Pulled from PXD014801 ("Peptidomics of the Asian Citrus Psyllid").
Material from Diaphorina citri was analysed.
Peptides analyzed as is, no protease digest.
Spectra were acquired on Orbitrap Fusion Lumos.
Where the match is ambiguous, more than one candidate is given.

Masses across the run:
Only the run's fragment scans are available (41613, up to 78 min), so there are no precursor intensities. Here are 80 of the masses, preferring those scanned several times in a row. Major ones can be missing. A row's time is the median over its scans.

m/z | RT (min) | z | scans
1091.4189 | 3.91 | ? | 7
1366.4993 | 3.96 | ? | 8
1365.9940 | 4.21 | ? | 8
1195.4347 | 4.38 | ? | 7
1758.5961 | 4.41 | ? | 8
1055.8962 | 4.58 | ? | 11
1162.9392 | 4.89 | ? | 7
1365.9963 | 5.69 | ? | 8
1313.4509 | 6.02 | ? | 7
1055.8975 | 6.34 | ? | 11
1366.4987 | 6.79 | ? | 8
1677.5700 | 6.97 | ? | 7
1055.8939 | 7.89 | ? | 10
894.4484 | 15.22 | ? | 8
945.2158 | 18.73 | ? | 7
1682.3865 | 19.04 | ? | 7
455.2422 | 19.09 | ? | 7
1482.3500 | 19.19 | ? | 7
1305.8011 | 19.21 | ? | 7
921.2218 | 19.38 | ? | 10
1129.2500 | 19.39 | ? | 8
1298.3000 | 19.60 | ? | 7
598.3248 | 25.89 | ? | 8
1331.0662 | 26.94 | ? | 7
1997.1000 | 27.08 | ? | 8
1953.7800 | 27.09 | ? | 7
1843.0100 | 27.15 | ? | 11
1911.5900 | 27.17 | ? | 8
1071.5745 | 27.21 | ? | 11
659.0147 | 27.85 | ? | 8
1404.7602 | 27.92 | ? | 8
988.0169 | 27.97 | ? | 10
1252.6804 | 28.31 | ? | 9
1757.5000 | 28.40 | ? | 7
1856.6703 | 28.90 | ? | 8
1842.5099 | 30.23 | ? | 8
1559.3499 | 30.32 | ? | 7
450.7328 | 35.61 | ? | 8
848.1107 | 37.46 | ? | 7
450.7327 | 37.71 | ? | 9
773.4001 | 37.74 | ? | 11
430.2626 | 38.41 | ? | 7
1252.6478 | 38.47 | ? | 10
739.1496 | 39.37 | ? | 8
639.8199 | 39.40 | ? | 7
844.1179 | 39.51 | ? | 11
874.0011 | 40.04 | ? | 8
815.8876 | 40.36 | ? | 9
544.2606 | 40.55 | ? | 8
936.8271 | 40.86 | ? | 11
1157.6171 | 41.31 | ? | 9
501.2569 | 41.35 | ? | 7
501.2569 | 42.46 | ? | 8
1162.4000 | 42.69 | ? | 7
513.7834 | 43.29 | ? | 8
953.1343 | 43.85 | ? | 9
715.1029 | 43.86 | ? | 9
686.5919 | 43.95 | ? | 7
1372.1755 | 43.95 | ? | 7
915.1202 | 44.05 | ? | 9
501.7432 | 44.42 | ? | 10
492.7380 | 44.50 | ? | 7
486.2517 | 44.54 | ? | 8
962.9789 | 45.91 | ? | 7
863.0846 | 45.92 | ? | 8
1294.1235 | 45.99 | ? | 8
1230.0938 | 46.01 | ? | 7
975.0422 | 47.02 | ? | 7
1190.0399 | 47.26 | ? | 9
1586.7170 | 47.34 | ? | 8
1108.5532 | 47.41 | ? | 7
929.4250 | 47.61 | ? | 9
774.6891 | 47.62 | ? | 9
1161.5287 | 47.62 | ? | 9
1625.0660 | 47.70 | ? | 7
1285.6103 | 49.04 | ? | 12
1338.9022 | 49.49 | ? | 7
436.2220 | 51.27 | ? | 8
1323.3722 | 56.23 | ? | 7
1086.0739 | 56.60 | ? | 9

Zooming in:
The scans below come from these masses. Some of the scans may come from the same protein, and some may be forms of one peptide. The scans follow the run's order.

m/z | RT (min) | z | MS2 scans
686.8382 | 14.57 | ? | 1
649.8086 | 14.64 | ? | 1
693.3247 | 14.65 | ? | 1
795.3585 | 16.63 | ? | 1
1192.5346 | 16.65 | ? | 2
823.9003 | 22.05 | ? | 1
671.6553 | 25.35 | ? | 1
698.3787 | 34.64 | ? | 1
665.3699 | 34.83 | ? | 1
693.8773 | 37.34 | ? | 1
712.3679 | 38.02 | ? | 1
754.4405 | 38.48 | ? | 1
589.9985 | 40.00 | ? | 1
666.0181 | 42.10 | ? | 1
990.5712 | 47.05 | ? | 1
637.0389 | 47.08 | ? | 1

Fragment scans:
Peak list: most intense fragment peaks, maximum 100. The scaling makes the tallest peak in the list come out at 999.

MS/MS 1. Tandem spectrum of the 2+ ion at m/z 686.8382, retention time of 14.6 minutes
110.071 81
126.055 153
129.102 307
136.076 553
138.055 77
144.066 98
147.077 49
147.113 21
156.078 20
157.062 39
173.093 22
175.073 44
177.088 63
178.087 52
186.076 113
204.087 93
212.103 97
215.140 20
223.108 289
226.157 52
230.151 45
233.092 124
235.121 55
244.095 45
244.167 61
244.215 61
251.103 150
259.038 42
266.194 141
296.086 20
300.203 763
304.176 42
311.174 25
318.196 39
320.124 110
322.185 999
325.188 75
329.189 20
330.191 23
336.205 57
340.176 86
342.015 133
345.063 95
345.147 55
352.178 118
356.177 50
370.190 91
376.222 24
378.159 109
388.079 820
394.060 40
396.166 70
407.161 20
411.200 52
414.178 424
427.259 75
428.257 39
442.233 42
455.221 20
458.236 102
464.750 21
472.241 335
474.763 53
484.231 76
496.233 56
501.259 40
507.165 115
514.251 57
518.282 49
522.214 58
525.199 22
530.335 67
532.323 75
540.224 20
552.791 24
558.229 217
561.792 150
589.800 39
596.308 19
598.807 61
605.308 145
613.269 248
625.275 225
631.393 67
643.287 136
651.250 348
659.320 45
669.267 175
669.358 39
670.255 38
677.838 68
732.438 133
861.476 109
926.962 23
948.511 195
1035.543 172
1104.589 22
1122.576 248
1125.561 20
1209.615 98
Assignments:
y2+	177.088
y4+	376.222
y5+	532.323
y6+	631.393
y7+	732.438
y8+	861.476
y9+	948.511
y9++	474.763
y10+	1035.543
y10++	518.282
y11+	1122.576
y11++	561.792
y12+	1209.615
y12++	605.308
b2+	251.103
b10+	1125.561
b11++	598.807
y11-H2O++	552.791
y12-H2O++	596.308
b2-H2O+	233.092
b3-H2O+	320.124
b4-H2O+	407.161
b11-H2O++	589.800
a2+	223.108
precursor-H2O++	677.838
immonium Y	136.076
What it could be:
  YSSSSETVRKATG (confidence 99%)

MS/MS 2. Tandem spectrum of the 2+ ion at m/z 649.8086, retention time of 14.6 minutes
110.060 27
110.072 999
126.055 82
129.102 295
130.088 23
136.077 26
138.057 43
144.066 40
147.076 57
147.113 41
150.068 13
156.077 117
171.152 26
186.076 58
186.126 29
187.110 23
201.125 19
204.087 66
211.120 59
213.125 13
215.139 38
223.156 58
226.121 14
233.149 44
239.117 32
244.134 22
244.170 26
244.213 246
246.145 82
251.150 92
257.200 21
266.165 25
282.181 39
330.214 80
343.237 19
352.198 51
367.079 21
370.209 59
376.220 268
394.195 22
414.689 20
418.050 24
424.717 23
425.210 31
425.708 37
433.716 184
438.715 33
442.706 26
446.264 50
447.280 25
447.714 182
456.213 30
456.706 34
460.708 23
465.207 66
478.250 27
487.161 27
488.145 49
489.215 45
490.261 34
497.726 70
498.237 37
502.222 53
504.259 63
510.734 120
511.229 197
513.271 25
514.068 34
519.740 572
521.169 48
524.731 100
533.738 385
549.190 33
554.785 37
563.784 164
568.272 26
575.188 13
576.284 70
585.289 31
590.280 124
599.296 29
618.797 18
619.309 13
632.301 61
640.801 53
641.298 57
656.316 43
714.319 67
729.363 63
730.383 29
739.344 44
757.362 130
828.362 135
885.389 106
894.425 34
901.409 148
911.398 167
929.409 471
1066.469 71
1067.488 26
Assignments:
y2+	233.149
y3+	370.209
y10++	563.784
b7+	714.319
b8+	828.362
b9+	929.409
b9++	465.207
b10+	1066.469
b10++	533.738
b11++	590.280
y2-H2O+	215.139
y3-H2O+	352.198
y5-NH3+	568.272
y10-H2O++	554.785
b9-H2O+	911.398
b10-H2O++	524.731
a9+	901.409
precursor-H2O++	640.801
precursor-NH3++	641.298
immonium H	110.072
What it could be:
  GDARANENTHLT (confidence 95%)

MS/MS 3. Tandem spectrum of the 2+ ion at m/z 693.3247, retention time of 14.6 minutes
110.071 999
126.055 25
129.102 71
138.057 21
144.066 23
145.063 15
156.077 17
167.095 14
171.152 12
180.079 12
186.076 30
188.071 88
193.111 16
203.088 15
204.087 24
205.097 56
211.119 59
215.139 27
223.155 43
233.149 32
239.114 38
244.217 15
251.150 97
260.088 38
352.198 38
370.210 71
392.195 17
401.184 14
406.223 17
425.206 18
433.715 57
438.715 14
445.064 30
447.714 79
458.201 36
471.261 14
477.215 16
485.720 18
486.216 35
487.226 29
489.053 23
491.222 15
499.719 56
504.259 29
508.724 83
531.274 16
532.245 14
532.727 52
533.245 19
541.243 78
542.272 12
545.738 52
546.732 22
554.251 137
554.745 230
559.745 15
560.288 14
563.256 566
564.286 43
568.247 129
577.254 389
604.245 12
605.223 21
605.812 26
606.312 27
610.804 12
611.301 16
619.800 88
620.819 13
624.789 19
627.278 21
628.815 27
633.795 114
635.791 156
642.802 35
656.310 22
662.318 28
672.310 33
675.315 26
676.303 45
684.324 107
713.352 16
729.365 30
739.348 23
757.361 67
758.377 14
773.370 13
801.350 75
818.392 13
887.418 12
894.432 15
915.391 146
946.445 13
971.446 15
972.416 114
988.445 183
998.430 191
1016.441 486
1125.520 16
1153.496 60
Against scan 2, the neutral mass is about 87.03 Da heavier. Shared peaks include scan 2's y2+ and y3+. Shifted by that mass, divided by the ion's charge: that scan's b7+ to 801.350 (b8+ here), b8+ to 915.391 (b9+ here), b9+ to 1016.441 (b10+ here), b9++ to 508.724 (b10++ here), b10+ to 1153.496 (b11+ here).
Assignments:
y2+	233.149
y3+	370.210
y4+	471.261
b2+	145.063
b3+	260.088
b5+	487.226
b7+	672.310
b8+	801.350
b8++	401.184
b9+	915.391
b9++	458.201
b10+	1016.441
b10++	508.724
b11+	1153.496
b11++	577.254
b12++	633.795
y2-H2O+	215.139
y3-H2O+	352.198
b6-NH3+	541.243
b10-H2O+	998.430
b10-H2O++	499.719
b11-H2O++	568.247
b12-H2O++	624.789
a10+	988.445
precursor-H2O++	684.324
internal TH-CO	211.119
internal HL-CO	223.155
internal TH	239.114
internal HL	251.150
immonium H	110.071
What it could be:
  SGDARANENTHLT (confidence 99%)

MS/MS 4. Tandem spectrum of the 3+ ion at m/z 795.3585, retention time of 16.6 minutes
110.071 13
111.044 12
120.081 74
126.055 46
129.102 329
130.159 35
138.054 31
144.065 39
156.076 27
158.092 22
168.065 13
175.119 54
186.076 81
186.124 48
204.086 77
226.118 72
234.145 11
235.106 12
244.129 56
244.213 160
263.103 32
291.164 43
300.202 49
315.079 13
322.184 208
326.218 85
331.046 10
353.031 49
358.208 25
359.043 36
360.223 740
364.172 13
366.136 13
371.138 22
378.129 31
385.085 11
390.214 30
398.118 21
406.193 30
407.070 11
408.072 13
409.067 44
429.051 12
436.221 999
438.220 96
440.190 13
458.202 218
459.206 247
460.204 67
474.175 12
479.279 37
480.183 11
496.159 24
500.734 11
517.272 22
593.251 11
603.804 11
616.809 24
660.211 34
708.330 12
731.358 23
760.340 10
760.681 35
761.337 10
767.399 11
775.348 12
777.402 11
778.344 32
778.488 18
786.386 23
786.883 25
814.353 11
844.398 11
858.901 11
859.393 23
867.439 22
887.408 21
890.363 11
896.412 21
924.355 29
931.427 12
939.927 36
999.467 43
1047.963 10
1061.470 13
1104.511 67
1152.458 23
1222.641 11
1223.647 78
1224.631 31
Assignments:
y2+	234.145
y3+	291.164
y4+	406.193
y10+	1104.511
y11++	616.809
y16++	896.412
y17++	939.927
b2+	263.103
b3+	378.129
b5+	593.251
b8+	924.355
b10+	1152.458
y15-NH3++	844.398
y16-H2O++	887.408
y17-NH3++	931.427
b15-H2O++	858.901
b15-NH3++	859.393
a2+	235.106
immonium F	120.081
What it could be:
  FDDKSSEDIDKPTKQEDDGKS (confidence 90%)

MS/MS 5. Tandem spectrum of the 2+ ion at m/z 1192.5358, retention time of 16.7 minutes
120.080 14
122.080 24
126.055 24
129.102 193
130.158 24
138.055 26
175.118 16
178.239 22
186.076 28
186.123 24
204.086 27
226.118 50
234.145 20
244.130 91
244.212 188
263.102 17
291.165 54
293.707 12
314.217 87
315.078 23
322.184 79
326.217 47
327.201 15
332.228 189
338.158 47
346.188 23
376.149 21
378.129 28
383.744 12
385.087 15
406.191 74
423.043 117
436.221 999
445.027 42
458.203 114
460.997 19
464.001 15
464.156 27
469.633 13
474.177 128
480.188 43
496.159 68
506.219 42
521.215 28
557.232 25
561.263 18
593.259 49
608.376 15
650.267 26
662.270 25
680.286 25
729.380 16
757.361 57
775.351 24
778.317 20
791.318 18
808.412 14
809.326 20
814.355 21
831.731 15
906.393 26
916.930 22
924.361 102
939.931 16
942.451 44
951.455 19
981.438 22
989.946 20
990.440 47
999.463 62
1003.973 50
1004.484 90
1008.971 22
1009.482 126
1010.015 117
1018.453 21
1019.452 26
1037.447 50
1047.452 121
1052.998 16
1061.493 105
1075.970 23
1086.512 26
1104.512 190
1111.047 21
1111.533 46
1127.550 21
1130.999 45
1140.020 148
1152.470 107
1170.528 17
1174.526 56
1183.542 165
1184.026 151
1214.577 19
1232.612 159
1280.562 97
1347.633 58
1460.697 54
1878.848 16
The same neutral mass as scan 4, at another charge and at about the same time. The peaks in common include that scan's b5+, b8+, b10+, y2+, y3+, y4+, y10+ and y17++.
Assignments:
y2+	234.145
y3+	291.165
y4+	406.191
y5+	521.215
y6+	650.267
y7+	778.317
y10+	1104.512
y11+	1232.612
y12+	1347.633
y13+	1460.697
y17+	1878.848
y17++	939.931
y18++	1003.973
y19++	1061.493
b2+	263.102
b3+	378.129
b4+	506.219
b5+	593.259
b6+	680.286
b7+	809.326
b8+	924.361
b9+	1037.447
b10+	1152.470
b11+	1280.562
b17++	989.946
b18++	1047.452
b19++	1075.970
b20++	1140.020
y9-NH3+	990.440
y10-H2O+	1086.512
y11-H2O+	1214.577
b6-H2O+	662.270
b7-H2O+	791.318
b17-NH3++	981.438
b20-H2O++	1130.999
precursor-H2O++	1183.542
precursor-NH3++	1184.026
internal KPT	327.201
immonium F	120.080
What it could be:
  FDDKSSEDIDKPTKQEDDGKS (confidence 99%)

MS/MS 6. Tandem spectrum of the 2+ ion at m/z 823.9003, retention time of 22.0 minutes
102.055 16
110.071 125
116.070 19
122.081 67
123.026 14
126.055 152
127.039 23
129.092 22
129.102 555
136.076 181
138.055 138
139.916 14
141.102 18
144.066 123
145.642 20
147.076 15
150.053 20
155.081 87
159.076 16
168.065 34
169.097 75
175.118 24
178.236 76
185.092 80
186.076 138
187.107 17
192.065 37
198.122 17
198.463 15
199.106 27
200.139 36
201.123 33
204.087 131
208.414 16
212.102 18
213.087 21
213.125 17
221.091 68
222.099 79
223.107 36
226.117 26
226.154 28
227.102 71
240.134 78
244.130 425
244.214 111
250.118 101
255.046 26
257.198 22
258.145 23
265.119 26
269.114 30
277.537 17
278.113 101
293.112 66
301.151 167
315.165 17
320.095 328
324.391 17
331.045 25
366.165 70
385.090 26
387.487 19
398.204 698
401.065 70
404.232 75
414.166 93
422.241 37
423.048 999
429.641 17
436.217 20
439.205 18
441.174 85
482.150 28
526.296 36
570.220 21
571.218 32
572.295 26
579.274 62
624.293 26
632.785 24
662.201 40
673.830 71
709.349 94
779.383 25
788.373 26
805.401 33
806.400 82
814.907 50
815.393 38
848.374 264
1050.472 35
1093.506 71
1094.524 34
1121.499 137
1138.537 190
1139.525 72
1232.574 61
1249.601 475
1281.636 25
Assignments:
y2+	147.076
y3+	244.130
y4+	301.151
y5+	398.204
y6+	526.296
b4+	579.274
b7+	848.374
b9+	1050.472
b10+	1121.499
b11+	1249.601
b12++	673.830
b15++	779.383
y3-H2O+	226.117
b11-NH3+	1232.574
a10+	1093.506
precursor-H2O++	814.907
precursor-NH3++	815.393
internal GPG	212.102
immonium Y	136.076
What it could be:
  RYQMPGDTTAKPGPGA (confidence 99%)

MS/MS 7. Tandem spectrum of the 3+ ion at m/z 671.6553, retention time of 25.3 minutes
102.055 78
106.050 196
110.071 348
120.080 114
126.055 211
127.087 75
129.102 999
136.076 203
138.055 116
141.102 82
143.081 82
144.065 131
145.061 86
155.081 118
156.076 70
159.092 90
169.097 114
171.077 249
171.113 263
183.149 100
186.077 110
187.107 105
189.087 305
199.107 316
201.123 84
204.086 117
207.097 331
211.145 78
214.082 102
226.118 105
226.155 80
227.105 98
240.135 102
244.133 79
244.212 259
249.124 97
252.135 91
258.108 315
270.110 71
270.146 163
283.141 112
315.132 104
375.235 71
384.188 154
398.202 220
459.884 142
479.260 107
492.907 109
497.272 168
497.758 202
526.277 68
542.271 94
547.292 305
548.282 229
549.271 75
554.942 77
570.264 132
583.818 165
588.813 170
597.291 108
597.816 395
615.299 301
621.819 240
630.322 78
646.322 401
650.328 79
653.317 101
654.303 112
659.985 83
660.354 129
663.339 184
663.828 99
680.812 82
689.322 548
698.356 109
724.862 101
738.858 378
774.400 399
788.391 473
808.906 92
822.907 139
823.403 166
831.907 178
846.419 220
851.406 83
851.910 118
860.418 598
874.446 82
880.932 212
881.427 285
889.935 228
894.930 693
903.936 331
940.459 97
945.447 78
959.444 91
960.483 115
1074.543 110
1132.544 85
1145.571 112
Assignments:
y1+	106.050
y2+	207.097
b5+	630.322
b8+	959.444
b11++	689.322
b12++	738.858
b13++	788.391
b14++	831.907
b15++	860.418
b16++	903.936
y2-H2O+	189.087
b11-NH3++	680.812
b14-H2O++	822.907
b14-NH3++	823.403
b15-H2O++	851.406
b15-NH3++	851.910
b16-H2O++	894.930
b17-H2O++	945.447
immonium E	102.055
immonium F	120.080
What it could be:
  SREKEAEEFRDVVSGSTS (confidence 99%)

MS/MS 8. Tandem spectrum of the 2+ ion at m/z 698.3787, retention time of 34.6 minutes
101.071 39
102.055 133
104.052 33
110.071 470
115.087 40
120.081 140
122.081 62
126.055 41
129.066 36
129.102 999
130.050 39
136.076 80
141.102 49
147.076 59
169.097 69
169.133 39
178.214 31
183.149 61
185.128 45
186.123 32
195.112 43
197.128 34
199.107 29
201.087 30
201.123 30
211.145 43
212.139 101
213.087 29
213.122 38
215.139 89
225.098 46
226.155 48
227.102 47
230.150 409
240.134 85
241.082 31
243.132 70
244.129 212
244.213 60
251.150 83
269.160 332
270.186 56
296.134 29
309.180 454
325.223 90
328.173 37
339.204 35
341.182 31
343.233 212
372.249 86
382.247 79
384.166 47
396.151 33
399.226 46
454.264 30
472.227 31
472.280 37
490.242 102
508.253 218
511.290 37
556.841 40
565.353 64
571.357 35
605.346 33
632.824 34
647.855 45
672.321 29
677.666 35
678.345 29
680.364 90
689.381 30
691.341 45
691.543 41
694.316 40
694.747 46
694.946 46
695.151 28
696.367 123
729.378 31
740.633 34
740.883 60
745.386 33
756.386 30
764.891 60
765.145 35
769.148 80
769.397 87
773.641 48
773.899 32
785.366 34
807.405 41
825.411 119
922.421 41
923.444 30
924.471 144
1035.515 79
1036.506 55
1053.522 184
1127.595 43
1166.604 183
Assignments:
y2+	269.160
y3+	382.247
y4+	511.290
y6+	696.367
y7+	825.411
y8+	924.471
y9+	1053.522
y10+	1166.604
y11++	647.855
b2+	230.150
b3+	343.233
b4+	472.280
b10+	1127.595
b11++	632.824
y2-H2O+	251.150
y7-H2O+	807.405
y9-H2O+	1035.515
b2-H2O+	212.139
b2-NH3+	213.122
b3-H2O+	325.223
b4-H2O+	454.264
internal QELH	508.253
immonium Q	101.071
immonium E	102.055
immonium H	110.071
What it could be:
  TKIEVEGQELHL (confidence 99%)

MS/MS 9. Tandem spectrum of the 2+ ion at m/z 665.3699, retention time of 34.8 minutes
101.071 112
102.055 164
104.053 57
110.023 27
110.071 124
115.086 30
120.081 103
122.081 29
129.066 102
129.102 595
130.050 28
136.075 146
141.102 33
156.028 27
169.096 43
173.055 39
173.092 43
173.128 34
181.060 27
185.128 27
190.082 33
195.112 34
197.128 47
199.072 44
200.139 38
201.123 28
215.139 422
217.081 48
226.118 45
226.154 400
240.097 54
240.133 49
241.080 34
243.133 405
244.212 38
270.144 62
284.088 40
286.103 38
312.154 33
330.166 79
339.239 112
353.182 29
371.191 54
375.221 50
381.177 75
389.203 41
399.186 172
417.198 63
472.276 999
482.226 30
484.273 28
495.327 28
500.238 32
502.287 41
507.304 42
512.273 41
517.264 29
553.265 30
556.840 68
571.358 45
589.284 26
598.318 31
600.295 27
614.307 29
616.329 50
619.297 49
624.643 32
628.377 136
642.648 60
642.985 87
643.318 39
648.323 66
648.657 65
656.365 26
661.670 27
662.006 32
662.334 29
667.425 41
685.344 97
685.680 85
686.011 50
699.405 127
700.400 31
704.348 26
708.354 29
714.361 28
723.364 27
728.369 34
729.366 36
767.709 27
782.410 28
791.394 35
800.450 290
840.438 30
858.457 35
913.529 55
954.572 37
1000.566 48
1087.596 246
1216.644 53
Assignments:
y3+	375.221
y4+	472.276
y7+	699.405
y8+	800.450
y9+	913.529
y10+	1000.566
y11+	1087.596
y12+	1216.644
b2+	243.133
b3+	330.166
b4+	417.198
b9+	858.457
b3-H2O+	312.154
b4-H2O+	399.186
b5-H2O+	512.273
b9-H2O+	840.438
a2+	215.139
a4+	389.203
precursor-H2O++	656.365
internal AG-CO	101.071
internal AG	129.066
internal TA	173.092
internal SI-CO	173.128
internal VP	197.128
internal ES-H2O	199.072
internal SI	201.123
internal ES	217.081
internal PK	226.154
internal PKL	339.239
immonium E	102.055
What it could be:
  IESSITAGVPKLD (confidence 99%)

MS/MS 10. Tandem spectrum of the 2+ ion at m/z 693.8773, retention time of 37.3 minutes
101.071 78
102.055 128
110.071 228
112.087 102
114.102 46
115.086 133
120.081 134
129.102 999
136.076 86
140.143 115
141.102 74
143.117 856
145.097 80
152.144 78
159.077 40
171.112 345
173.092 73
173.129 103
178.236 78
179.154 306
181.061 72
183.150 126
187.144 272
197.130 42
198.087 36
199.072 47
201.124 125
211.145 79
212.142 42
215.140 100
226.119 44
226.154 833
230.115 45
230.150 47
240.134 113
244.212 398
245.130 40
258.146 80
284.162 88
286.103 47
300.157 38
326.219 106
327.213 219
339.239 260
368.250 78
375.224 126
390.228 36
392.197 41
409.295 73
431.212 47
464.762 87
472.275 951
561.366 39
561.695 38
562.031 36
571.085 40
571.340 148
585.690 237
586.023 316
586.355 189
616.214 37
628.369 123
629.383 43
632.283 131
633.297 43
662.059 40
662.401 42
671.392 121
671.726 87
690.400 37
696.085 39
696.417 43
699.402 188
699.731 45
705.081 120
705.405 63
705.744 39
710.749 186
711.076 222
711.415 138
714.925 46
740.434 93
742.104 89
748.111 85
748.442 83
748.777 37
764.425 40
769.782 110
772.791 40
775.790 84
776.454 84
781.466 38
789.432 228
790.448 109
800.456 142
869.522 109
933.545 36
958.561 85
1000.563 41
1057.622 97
Relative to scan 9, the neutral mass is about 57.01 Da heavier. Recurring here: scan 9's y3+, y4+, y7+, y8+ and y10+. Moved by the same mass: scan 9's b2+ to 300.157 (b3+ here).
Assignments:
y3+	375.224
y4+	472.275
y5+	571.340
y6+	628.369
y7+	699.402
y8+	800.456
y10+	1000.563
b2+	171.112
b3+	300.157
a2+	143.117
internal TAG	230.115
internal PKL	339.239
immonium E	102.055
What it could be:
  GIESSITAGVPKLD (confidence 99%)

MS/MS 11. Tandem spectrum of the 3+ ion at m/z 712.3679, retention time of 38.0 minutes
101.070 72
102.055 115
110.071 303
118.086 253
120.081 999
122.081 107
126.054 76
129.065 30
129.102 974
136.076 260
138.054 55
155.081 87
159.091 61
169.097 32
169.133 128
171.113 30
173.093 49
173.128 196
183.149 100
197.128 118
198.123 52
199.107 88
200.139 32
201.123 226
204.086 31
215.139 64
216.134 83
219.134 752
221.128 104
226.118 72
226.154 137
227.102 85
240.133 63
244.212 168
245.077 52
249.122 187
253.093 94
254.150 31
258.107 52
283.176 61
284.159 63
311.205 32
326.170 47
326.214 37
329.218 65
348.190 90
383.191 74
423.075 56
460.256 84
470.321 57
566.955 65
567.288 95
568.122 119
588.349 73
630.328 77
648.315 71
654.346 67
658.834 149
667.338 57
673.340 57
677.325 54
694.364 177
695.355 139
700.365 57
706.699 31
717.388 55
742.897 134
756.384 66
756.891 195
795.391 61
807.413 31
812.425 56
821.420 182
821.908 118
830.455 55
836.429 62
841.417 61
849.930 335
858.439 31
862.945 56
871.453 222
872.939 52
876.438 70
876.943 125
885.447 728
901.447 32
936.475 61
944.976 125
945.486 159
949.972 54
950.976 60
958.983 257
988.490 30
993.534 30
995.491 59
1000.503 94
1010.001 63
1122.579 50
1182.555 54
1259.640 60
Assignments:
y1+	118.086
y2+	219.134
y9+	876.438
b2+	216.134
b3+	329.218
b4+	460.256
b5+	588.349
b6+	717.388
b8+	993.534
b9+	1122.579
b10+	1259.640
b10++	630.328
b11++	658.834
b13++	756.891
b14++	821.420
b15++	849.930
b16++	885.447
b17++	958.983
y2-H2O+	201.123
y3-H2O+	348.190
y9-H2O+	858.439
y10-H2O+	995.491
b2-H2O+	198.123
b2-NH3+	199.107
b3-H2O+	311.205
b6-NH3+	700.365
b14-H2O++	812.425
b15-NH3++	841.417
b16-NH3++	876.943
b17-H2O++	949.972
b18-H2O++	1000.503
precursor-NH3+++	706.699
internal GA-CO	101.070
internal GA	129.065
internal GP	155.081
internal PV-CO	169.133
internal PV	197.128
internal FT-CO	221.128
internal FT	249.122
internal GPV	254.150
internal EGA	258.107
internal PVE	326.170
internal GPVE	383.191
immonium E	102.055
immonium H	110.071
immonium F	120.081
immonium Y	136.076
What it could be:
  KSIMKEIYEHGPVEGAFTV (confidence 99%)

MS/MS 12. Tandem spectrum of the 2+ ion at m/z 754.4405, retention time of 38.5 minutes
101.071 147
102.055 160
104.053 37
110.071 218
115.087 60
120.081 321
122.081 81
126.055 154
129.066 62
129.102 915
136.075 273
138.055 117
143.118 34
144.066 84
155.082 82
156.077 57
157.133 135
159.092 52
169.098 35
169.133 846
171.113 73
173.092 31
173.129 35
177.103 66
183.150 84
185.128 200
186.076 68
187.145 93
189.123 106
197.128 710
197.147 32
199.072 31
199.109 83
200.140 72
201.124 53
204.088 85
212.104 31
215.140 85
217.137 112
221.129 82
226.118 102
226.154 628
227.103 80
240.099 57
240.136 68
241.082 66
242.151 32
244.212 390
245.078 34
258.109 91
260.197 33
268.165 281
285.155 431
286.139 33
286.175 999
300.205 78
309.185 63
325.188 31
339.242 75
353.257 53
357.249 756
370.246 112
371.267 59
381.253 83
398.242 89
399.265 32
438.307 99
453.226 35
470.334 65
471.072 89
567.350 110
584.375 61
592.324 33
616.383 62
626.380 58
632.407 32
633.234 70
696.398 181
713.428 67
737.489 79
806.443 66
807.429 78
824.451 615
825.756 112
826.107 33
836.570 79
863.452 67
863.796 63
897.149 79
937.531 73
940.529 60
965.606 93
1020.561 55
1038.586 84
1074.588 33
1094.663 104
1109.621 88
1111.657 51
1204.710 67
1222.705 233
Assignments:
y2+	189.123
y10+	1109.621
b2+	185.128
b3+	286.175
b4+	399.265
b7+	737.489
b8+	836.570
b9+	965.606
b10+	1094.663
b11+	1222.705
y2-H2O+	171.113
b3-H2O+	268.165
b4-H2O+	381.253
b11-H2O+	1204.710
a2+	157.133
a4+	371.267
immonium Q	101.071
immonium E	102.055
What it could be:
  IATLPKLVEEQPVA (confidence 85%)

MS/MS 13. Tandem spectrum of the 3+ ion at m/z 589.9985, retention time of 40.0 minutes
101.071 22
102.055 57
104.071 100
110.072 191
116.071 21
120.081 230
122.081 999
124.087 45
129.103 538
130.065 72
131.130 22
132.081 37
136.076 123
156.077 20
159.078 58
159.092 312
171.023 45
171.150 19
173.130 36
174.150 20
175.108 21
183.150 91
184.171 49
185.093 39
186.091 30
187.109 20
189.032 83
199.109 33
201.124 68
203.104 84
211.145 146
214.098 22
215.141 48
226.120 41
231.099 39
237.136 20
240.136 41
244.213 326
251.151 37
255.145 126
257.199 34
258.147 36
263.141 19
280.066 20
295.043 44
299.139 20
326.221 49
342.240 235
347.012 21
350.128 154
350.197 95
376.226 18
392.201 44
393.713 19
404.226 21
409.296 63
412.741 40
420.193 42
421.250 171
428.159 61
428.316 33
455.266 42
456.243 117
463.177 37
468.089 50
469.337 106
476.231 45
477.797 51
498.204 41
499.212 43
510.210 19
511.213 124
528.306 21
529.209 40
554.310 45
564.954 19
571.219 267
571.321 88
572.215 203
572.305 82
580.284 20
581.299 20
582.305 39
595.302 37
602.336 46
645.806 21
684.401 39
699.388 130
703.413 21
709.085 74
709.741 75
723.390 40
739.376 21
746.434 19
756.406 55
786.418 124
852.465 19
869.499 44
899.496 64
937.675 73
Assignments:
y2+	255.145
y4+	455.266
y5+	602.336
y6+	699.388
y6++	350.197
y7+	786.418
y7++	393.713
y8+	899.496
y14+++	528.306
b2+	186.091
b5+	571.321
b7+	756.406
b8+	869.499
y2-H2O+	237.136
b7-NH3+	739.376
b8-NH3+	852.465
immonium E	102.055
immonium H	110.072
immonium F	120.081
What it could be:
  ANKKENAIISPFSLHV (confidence 99%)

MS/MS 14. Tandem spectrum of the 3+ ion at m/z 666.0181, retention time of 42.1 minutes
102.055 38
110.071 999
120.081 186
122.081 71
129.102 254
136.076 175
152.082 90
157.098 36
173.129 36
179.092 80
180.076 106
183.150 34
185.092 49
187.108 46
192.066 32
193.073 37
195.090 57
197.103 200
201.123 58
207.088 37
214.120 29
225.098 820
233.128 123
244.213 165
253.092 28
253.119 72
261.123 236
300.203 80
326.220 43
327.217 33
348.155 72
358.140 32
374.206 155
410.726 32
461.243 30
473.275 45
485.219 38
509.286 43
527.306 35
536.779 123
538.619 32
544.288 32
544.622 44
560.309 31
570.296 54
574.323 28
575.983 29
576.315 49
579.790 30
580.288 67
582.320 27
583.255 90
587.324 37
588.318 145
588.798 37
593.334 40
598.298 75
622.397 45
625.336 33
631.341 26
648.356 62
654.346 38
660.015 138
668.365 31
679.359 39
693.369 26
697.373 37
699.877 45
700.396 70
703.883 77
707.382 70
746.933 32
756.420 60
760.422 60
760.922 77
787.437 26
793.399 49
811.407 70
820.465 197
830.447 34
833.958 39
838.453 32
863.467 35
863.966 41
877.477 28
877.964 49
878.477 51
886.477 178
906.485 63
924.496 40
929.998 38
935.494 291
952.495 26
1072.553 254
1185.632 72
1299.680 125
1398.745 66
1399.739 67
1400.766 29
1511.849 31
Assignments:
y2+	253.119
y5+	593.334
y6+	707.382
y7+	820.465
y8+	935.494
y9+	1072.553
y9++	536.779
y10+	1185.632
y11+	1299.680
y12+	1398.745
y12++	699.877
y13++	756.420
y15++	886.477
y16++	929.998
b2+	225.098
b4+	485.219
b5+	598.298
b6+	697.373
b7+	811.407
b8+	924.496
b10++	588.798
y5-NH3+	576.315
y15-H2O++	877.477
y15-NH3++	877.964
b2-H2O+	207.088
b5-H2O+	580.288
b6-H2O+	679.359
b7-H2O+	793.399
b8-H2O+	906.485
b10-H2O++	579.790
b15-H2O++	863.467
a2+	197.103
precursor-H2O+++	660.015
internal SP-CO	157.098
internal SP	185.092
internal VN	214.120
internal PY-CO	233.128
internal HD	253.092
internal PY	261.123
internal SPY	348.155
internal PYI	374.206
internal PYIV	473.275
immonium H	110.071
immonium F	120.081
immonium Y	136.076
b15-H2O++ isotope	863.966
y12+ isotope	1399.739
What it could be:
  HSPYIVNLHDINRAIFS (confidence 99%)

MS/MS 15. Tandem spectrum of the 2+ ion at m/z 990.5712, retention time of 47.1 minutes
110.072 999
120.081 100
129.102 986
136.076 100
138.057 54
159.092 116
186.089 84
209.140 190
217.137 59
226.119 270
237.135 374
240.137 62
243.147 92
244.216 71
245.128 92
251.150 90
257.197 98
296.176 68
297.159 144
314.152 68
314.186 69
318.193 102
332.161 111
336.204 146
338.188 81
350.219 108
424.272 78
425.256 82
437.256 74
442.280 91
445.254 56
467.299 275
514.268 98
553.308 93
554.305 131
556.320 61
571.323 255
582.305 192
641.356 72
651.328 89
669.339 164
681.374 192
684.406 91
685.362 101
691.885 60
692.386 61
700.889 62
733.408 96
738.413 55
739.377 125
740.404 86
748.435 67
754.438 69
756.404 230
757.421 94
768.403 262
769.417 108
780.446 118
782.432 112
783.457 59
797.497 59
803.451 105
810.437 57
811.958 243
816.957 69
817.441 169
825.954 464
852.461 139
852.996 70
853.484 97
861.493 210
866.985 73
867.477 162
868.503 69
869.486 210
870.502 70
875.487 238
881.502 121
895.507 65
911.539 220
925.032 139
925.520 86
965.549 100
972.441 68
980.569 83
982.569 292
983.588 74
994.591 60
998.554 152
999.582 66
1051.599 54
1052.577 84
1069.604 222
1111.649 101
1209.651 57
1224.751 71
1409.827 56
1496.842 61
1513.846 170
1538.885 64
Compared with scan 13, the neutral mass is about 212.15 Da heavier. Shared peaks include scan 13's b2+, b5+, b7+ and b8+. Shifted by that mass: that scan's y2+ to 467.299 (y4+ here), y6+ to 911.539 (y8+ here), y7+ to 998.554 (y9+ here), y8+ to 1111.649 (y10+ here).
Assignments:
y4+	467.299
y8+	911.539
y9+	998.554
y10+	1111.649
y10++	556.320
y11+	1224.751
y13+	1409.827
y14+	1538.885
b2+	186.089
b3+	314.186
b4+	442.280
b5+	571.323
b6+	685.362
b7+	756.404
b8+	869.486
b9+	982.569
b10+	1069.604
b13++	700.889
b14+	1513.846
b14++	757.421
b15++	825.954
b16++	875.487
b17++	925.032
y9-H2O+	980.569
b3-H2O+	296.176
b3-NH3+	297.159
b4-H2O+	424.272
b4-NH3+	425.256
b5-H2O+	553.308
b7-NH3+	739.377
b8-NH3+	852.461
b9-NH3+	965.549
b10-H2O+	1051.599
b10-NH3+	1052.577
b13-H2O++	691.885
b15-H2O++	816.957
b15-NH3++	817.441
b16-NH3++	866.985
internal HV-CO	209.140
internal PF-CO	217.137
internal HV	237.135
internal NK	243.147
internal PF	245.128
internal LH	251.150
internal KK	257.197
internal SPF-H2O	314.152
internal SPF	332.161
internal HVV	336.204
internal LHV	350.219
internal SLHV	437.256
internal PFSLH	582.305
internal PFSLHV	681.374
immonium H	110.072
immonium F	120.081
b13-H2O++ isotope	692.386
What it could be:
  ANKKENAIISPFSLHVVL (confidence 98%)

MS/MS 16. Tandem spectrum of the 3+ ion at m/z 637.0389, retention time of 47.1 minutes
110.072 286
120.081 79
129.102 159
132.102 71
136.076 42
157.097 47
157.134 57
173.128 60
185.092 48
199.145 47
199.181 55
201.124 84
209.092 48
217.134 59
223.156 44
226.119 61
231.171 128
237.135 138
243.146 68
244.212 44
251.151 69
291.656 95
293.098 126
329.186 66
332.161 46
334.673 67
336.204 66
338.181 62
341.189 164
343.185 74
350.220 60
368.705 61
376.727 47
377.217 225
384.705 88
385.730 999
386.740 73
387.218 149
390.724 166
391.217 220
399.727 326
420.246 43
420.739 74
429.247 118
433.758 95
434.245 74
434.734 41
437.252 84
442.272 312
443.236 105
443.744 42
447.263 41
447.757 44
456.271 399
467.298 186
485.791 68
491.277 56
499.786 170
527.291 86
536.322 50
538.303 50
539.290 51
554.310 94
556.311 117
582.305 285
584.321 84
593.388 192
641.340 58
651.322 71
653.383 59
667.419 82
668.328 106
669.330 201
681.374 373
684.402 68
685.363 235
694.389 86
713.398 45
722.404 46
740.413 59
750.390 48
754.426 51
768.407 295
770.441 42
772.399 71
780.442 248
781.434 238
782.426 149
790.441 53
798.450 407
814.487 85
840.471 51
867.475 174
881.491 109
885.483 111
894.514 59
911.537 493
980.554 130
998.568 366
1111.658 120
Against scan 15, this peptide measures about 71.03 Da lighter. Recurring here: that scan's y4+ and y10+. Shifted by that mass: scan 15's b3+ to 243.146 (b2+ here), b7+ to 685.363 (b6+ here), b8+ to 798.450 (b7+ here), b9+ to 911.537 (b8+ here), b10+ to 998.568 (b9+ here).
Assignments:
y1+	132.102
y2+	231.171
y4+	467.298
y6+	667.419
y7+	814.487
y10+	1111.658
b2+	243.146
b6+	685.363
b6++	343.185
b7+	798.450
b7++	399.727
b8+	911.537
b8++	456.271
b9+	998.568
b9++	499.786
b14++	790.441
b2-NH3+	226.119
b6-NH3+	668.328
b6-NH3++	334.673
b7-H2O+	780.442
b7-NH3+	781.434
b7-H2O++	390.724
b7-NH3++	391.217
b8-NH3+	894.514
b8-H2O++	447.263
b8-NH3++	447.757
b9-H2O+	980.554
b9-NH3++	491.277
b13-NH3++	713.398
internal SP-CO	157.097
internal IS-CO	173.128
internal SP	185.092
internal VV	199.145
internal IS	201.124
internal LH-CO	223.156
internal HV	237.135
internal LH	251.151
internal SPF	332.161
internal HVV	336.204
internal SLH	338.181
internal LHV	350.220
internal SLHV	437.252
internal PFSLH	582.305
internal PFSLHV	681.374
immonium H	110.072
immonium F	120.081
What it could be:
  NKKENAIISPFSLHVVL (confidence 99%)

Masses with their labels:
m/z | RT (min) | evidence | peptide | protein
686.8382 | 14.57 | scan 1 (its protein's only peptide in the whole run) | YSSSSETVRKATG | Protein anoxia up-regulated (A0A1S3D8S7) (rests on one peptide)
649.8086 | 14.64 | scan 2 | GDARANENTHLT | Chorion peroxidase-like (A0A1S4EE41)
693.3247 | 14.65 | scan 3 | SGDARANENTHLT | Chorion peroxidase-like (A0A1S4EE41)
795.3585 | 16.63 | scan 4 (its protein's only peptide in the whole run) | FDDKSSEDIDKPTKQEDDGKS | Uncharacterized protein LOC103510915 (A0A3Q0IWI7) (rests on one peptide)
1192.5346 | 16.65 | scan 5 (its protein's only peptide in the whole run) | FDDKSSEDIDKPTKQEDDGKS | Uncharacterized protein LOC103510915 (A0A3Q0IWI7) (rests on one peptide)
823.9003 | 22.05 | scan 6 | RYQMPGDTTAKPGPGA | Flocculation protein FLO11-like (A0A3Q0IVL7)
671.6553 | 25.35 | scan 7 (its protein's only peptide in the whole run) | SREKEAEEFRDVVSGSTS | NADH dehydrogenase [ubiquinone] 1 beta subcomplex subunit 5, mitochondrial (A0A3Q0IS94) (rests on one peptide)
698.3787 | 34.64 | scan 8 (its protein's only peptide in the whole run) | TKIEVEGQELHL | 10 kDa heat shock protein, mitochondrial (A0A1S4E6N7) (rests on one peptide)
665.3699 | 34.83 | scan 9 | IESSITAGVPKLD | Cathepsin B (A0A1S4EF85)
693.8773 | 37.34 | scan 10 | GIESSITAGVPKLD | Cathepsin B (A0A1S4EF85)
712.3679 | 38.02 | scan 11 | KSIMKEIYEHGPVEGAFTV | Cathepsin B (A0A1S4EF85)
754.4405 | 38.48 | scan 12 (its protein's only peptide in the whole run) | IATLPKLVEEQPVA | Endocuticle structural glycoprotein SgAbd-2-like isoform X1 (A0A1S4EFG5) (rests on one peptide)
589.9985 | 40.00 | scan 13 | ANKKENAIISPFSLHV | Serine protease inhibitor 3/4 isoform X1 (A0A3Q0JCE8)
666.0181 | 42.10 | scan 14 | HSPYIVNLHDINRAIFS | Flocculation protein FLO11-like (A0A3Q0IVL7)
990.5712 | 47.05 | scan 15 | ANKKENAIISPFSLHVVL | Serine protease inhibitor 3/4 isoform X1 (A0A3Q0JCE8)
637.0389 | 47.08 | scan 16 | NKKENAIISPFSLHVVL | Serine protease inhibitor 3/4 isoform X1 (A0A3Q0JCE8)

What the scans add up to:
- Scans 2 and 3: 2 peptides of Chorion peroxidase-like (LOC108252665, A0A1S4EE41). These scans cover residues 148-160 of its 185 residues.
- Scans 6 and 14: 2 peptides of Flocculation protein FLO11-like (LOC103510466, A0A3Q0IVL7). These scans cover residues 731-746 and 766-782 of its 782 residues.
- Scans 9, 10 and 11: 3 peptides of Cathepsin B (LOC103512056, A0A1S4EF85). These scans cover residues 82-100 and 167-180 of its 180 residues.
- Scans 13, 15 and 16: 3 peptides of Serine protease inhibitor 3/4 isoform X1 (LOC103518206, A0A3Q0JCE8). These scans cover residues 7-24 of its 390 residues.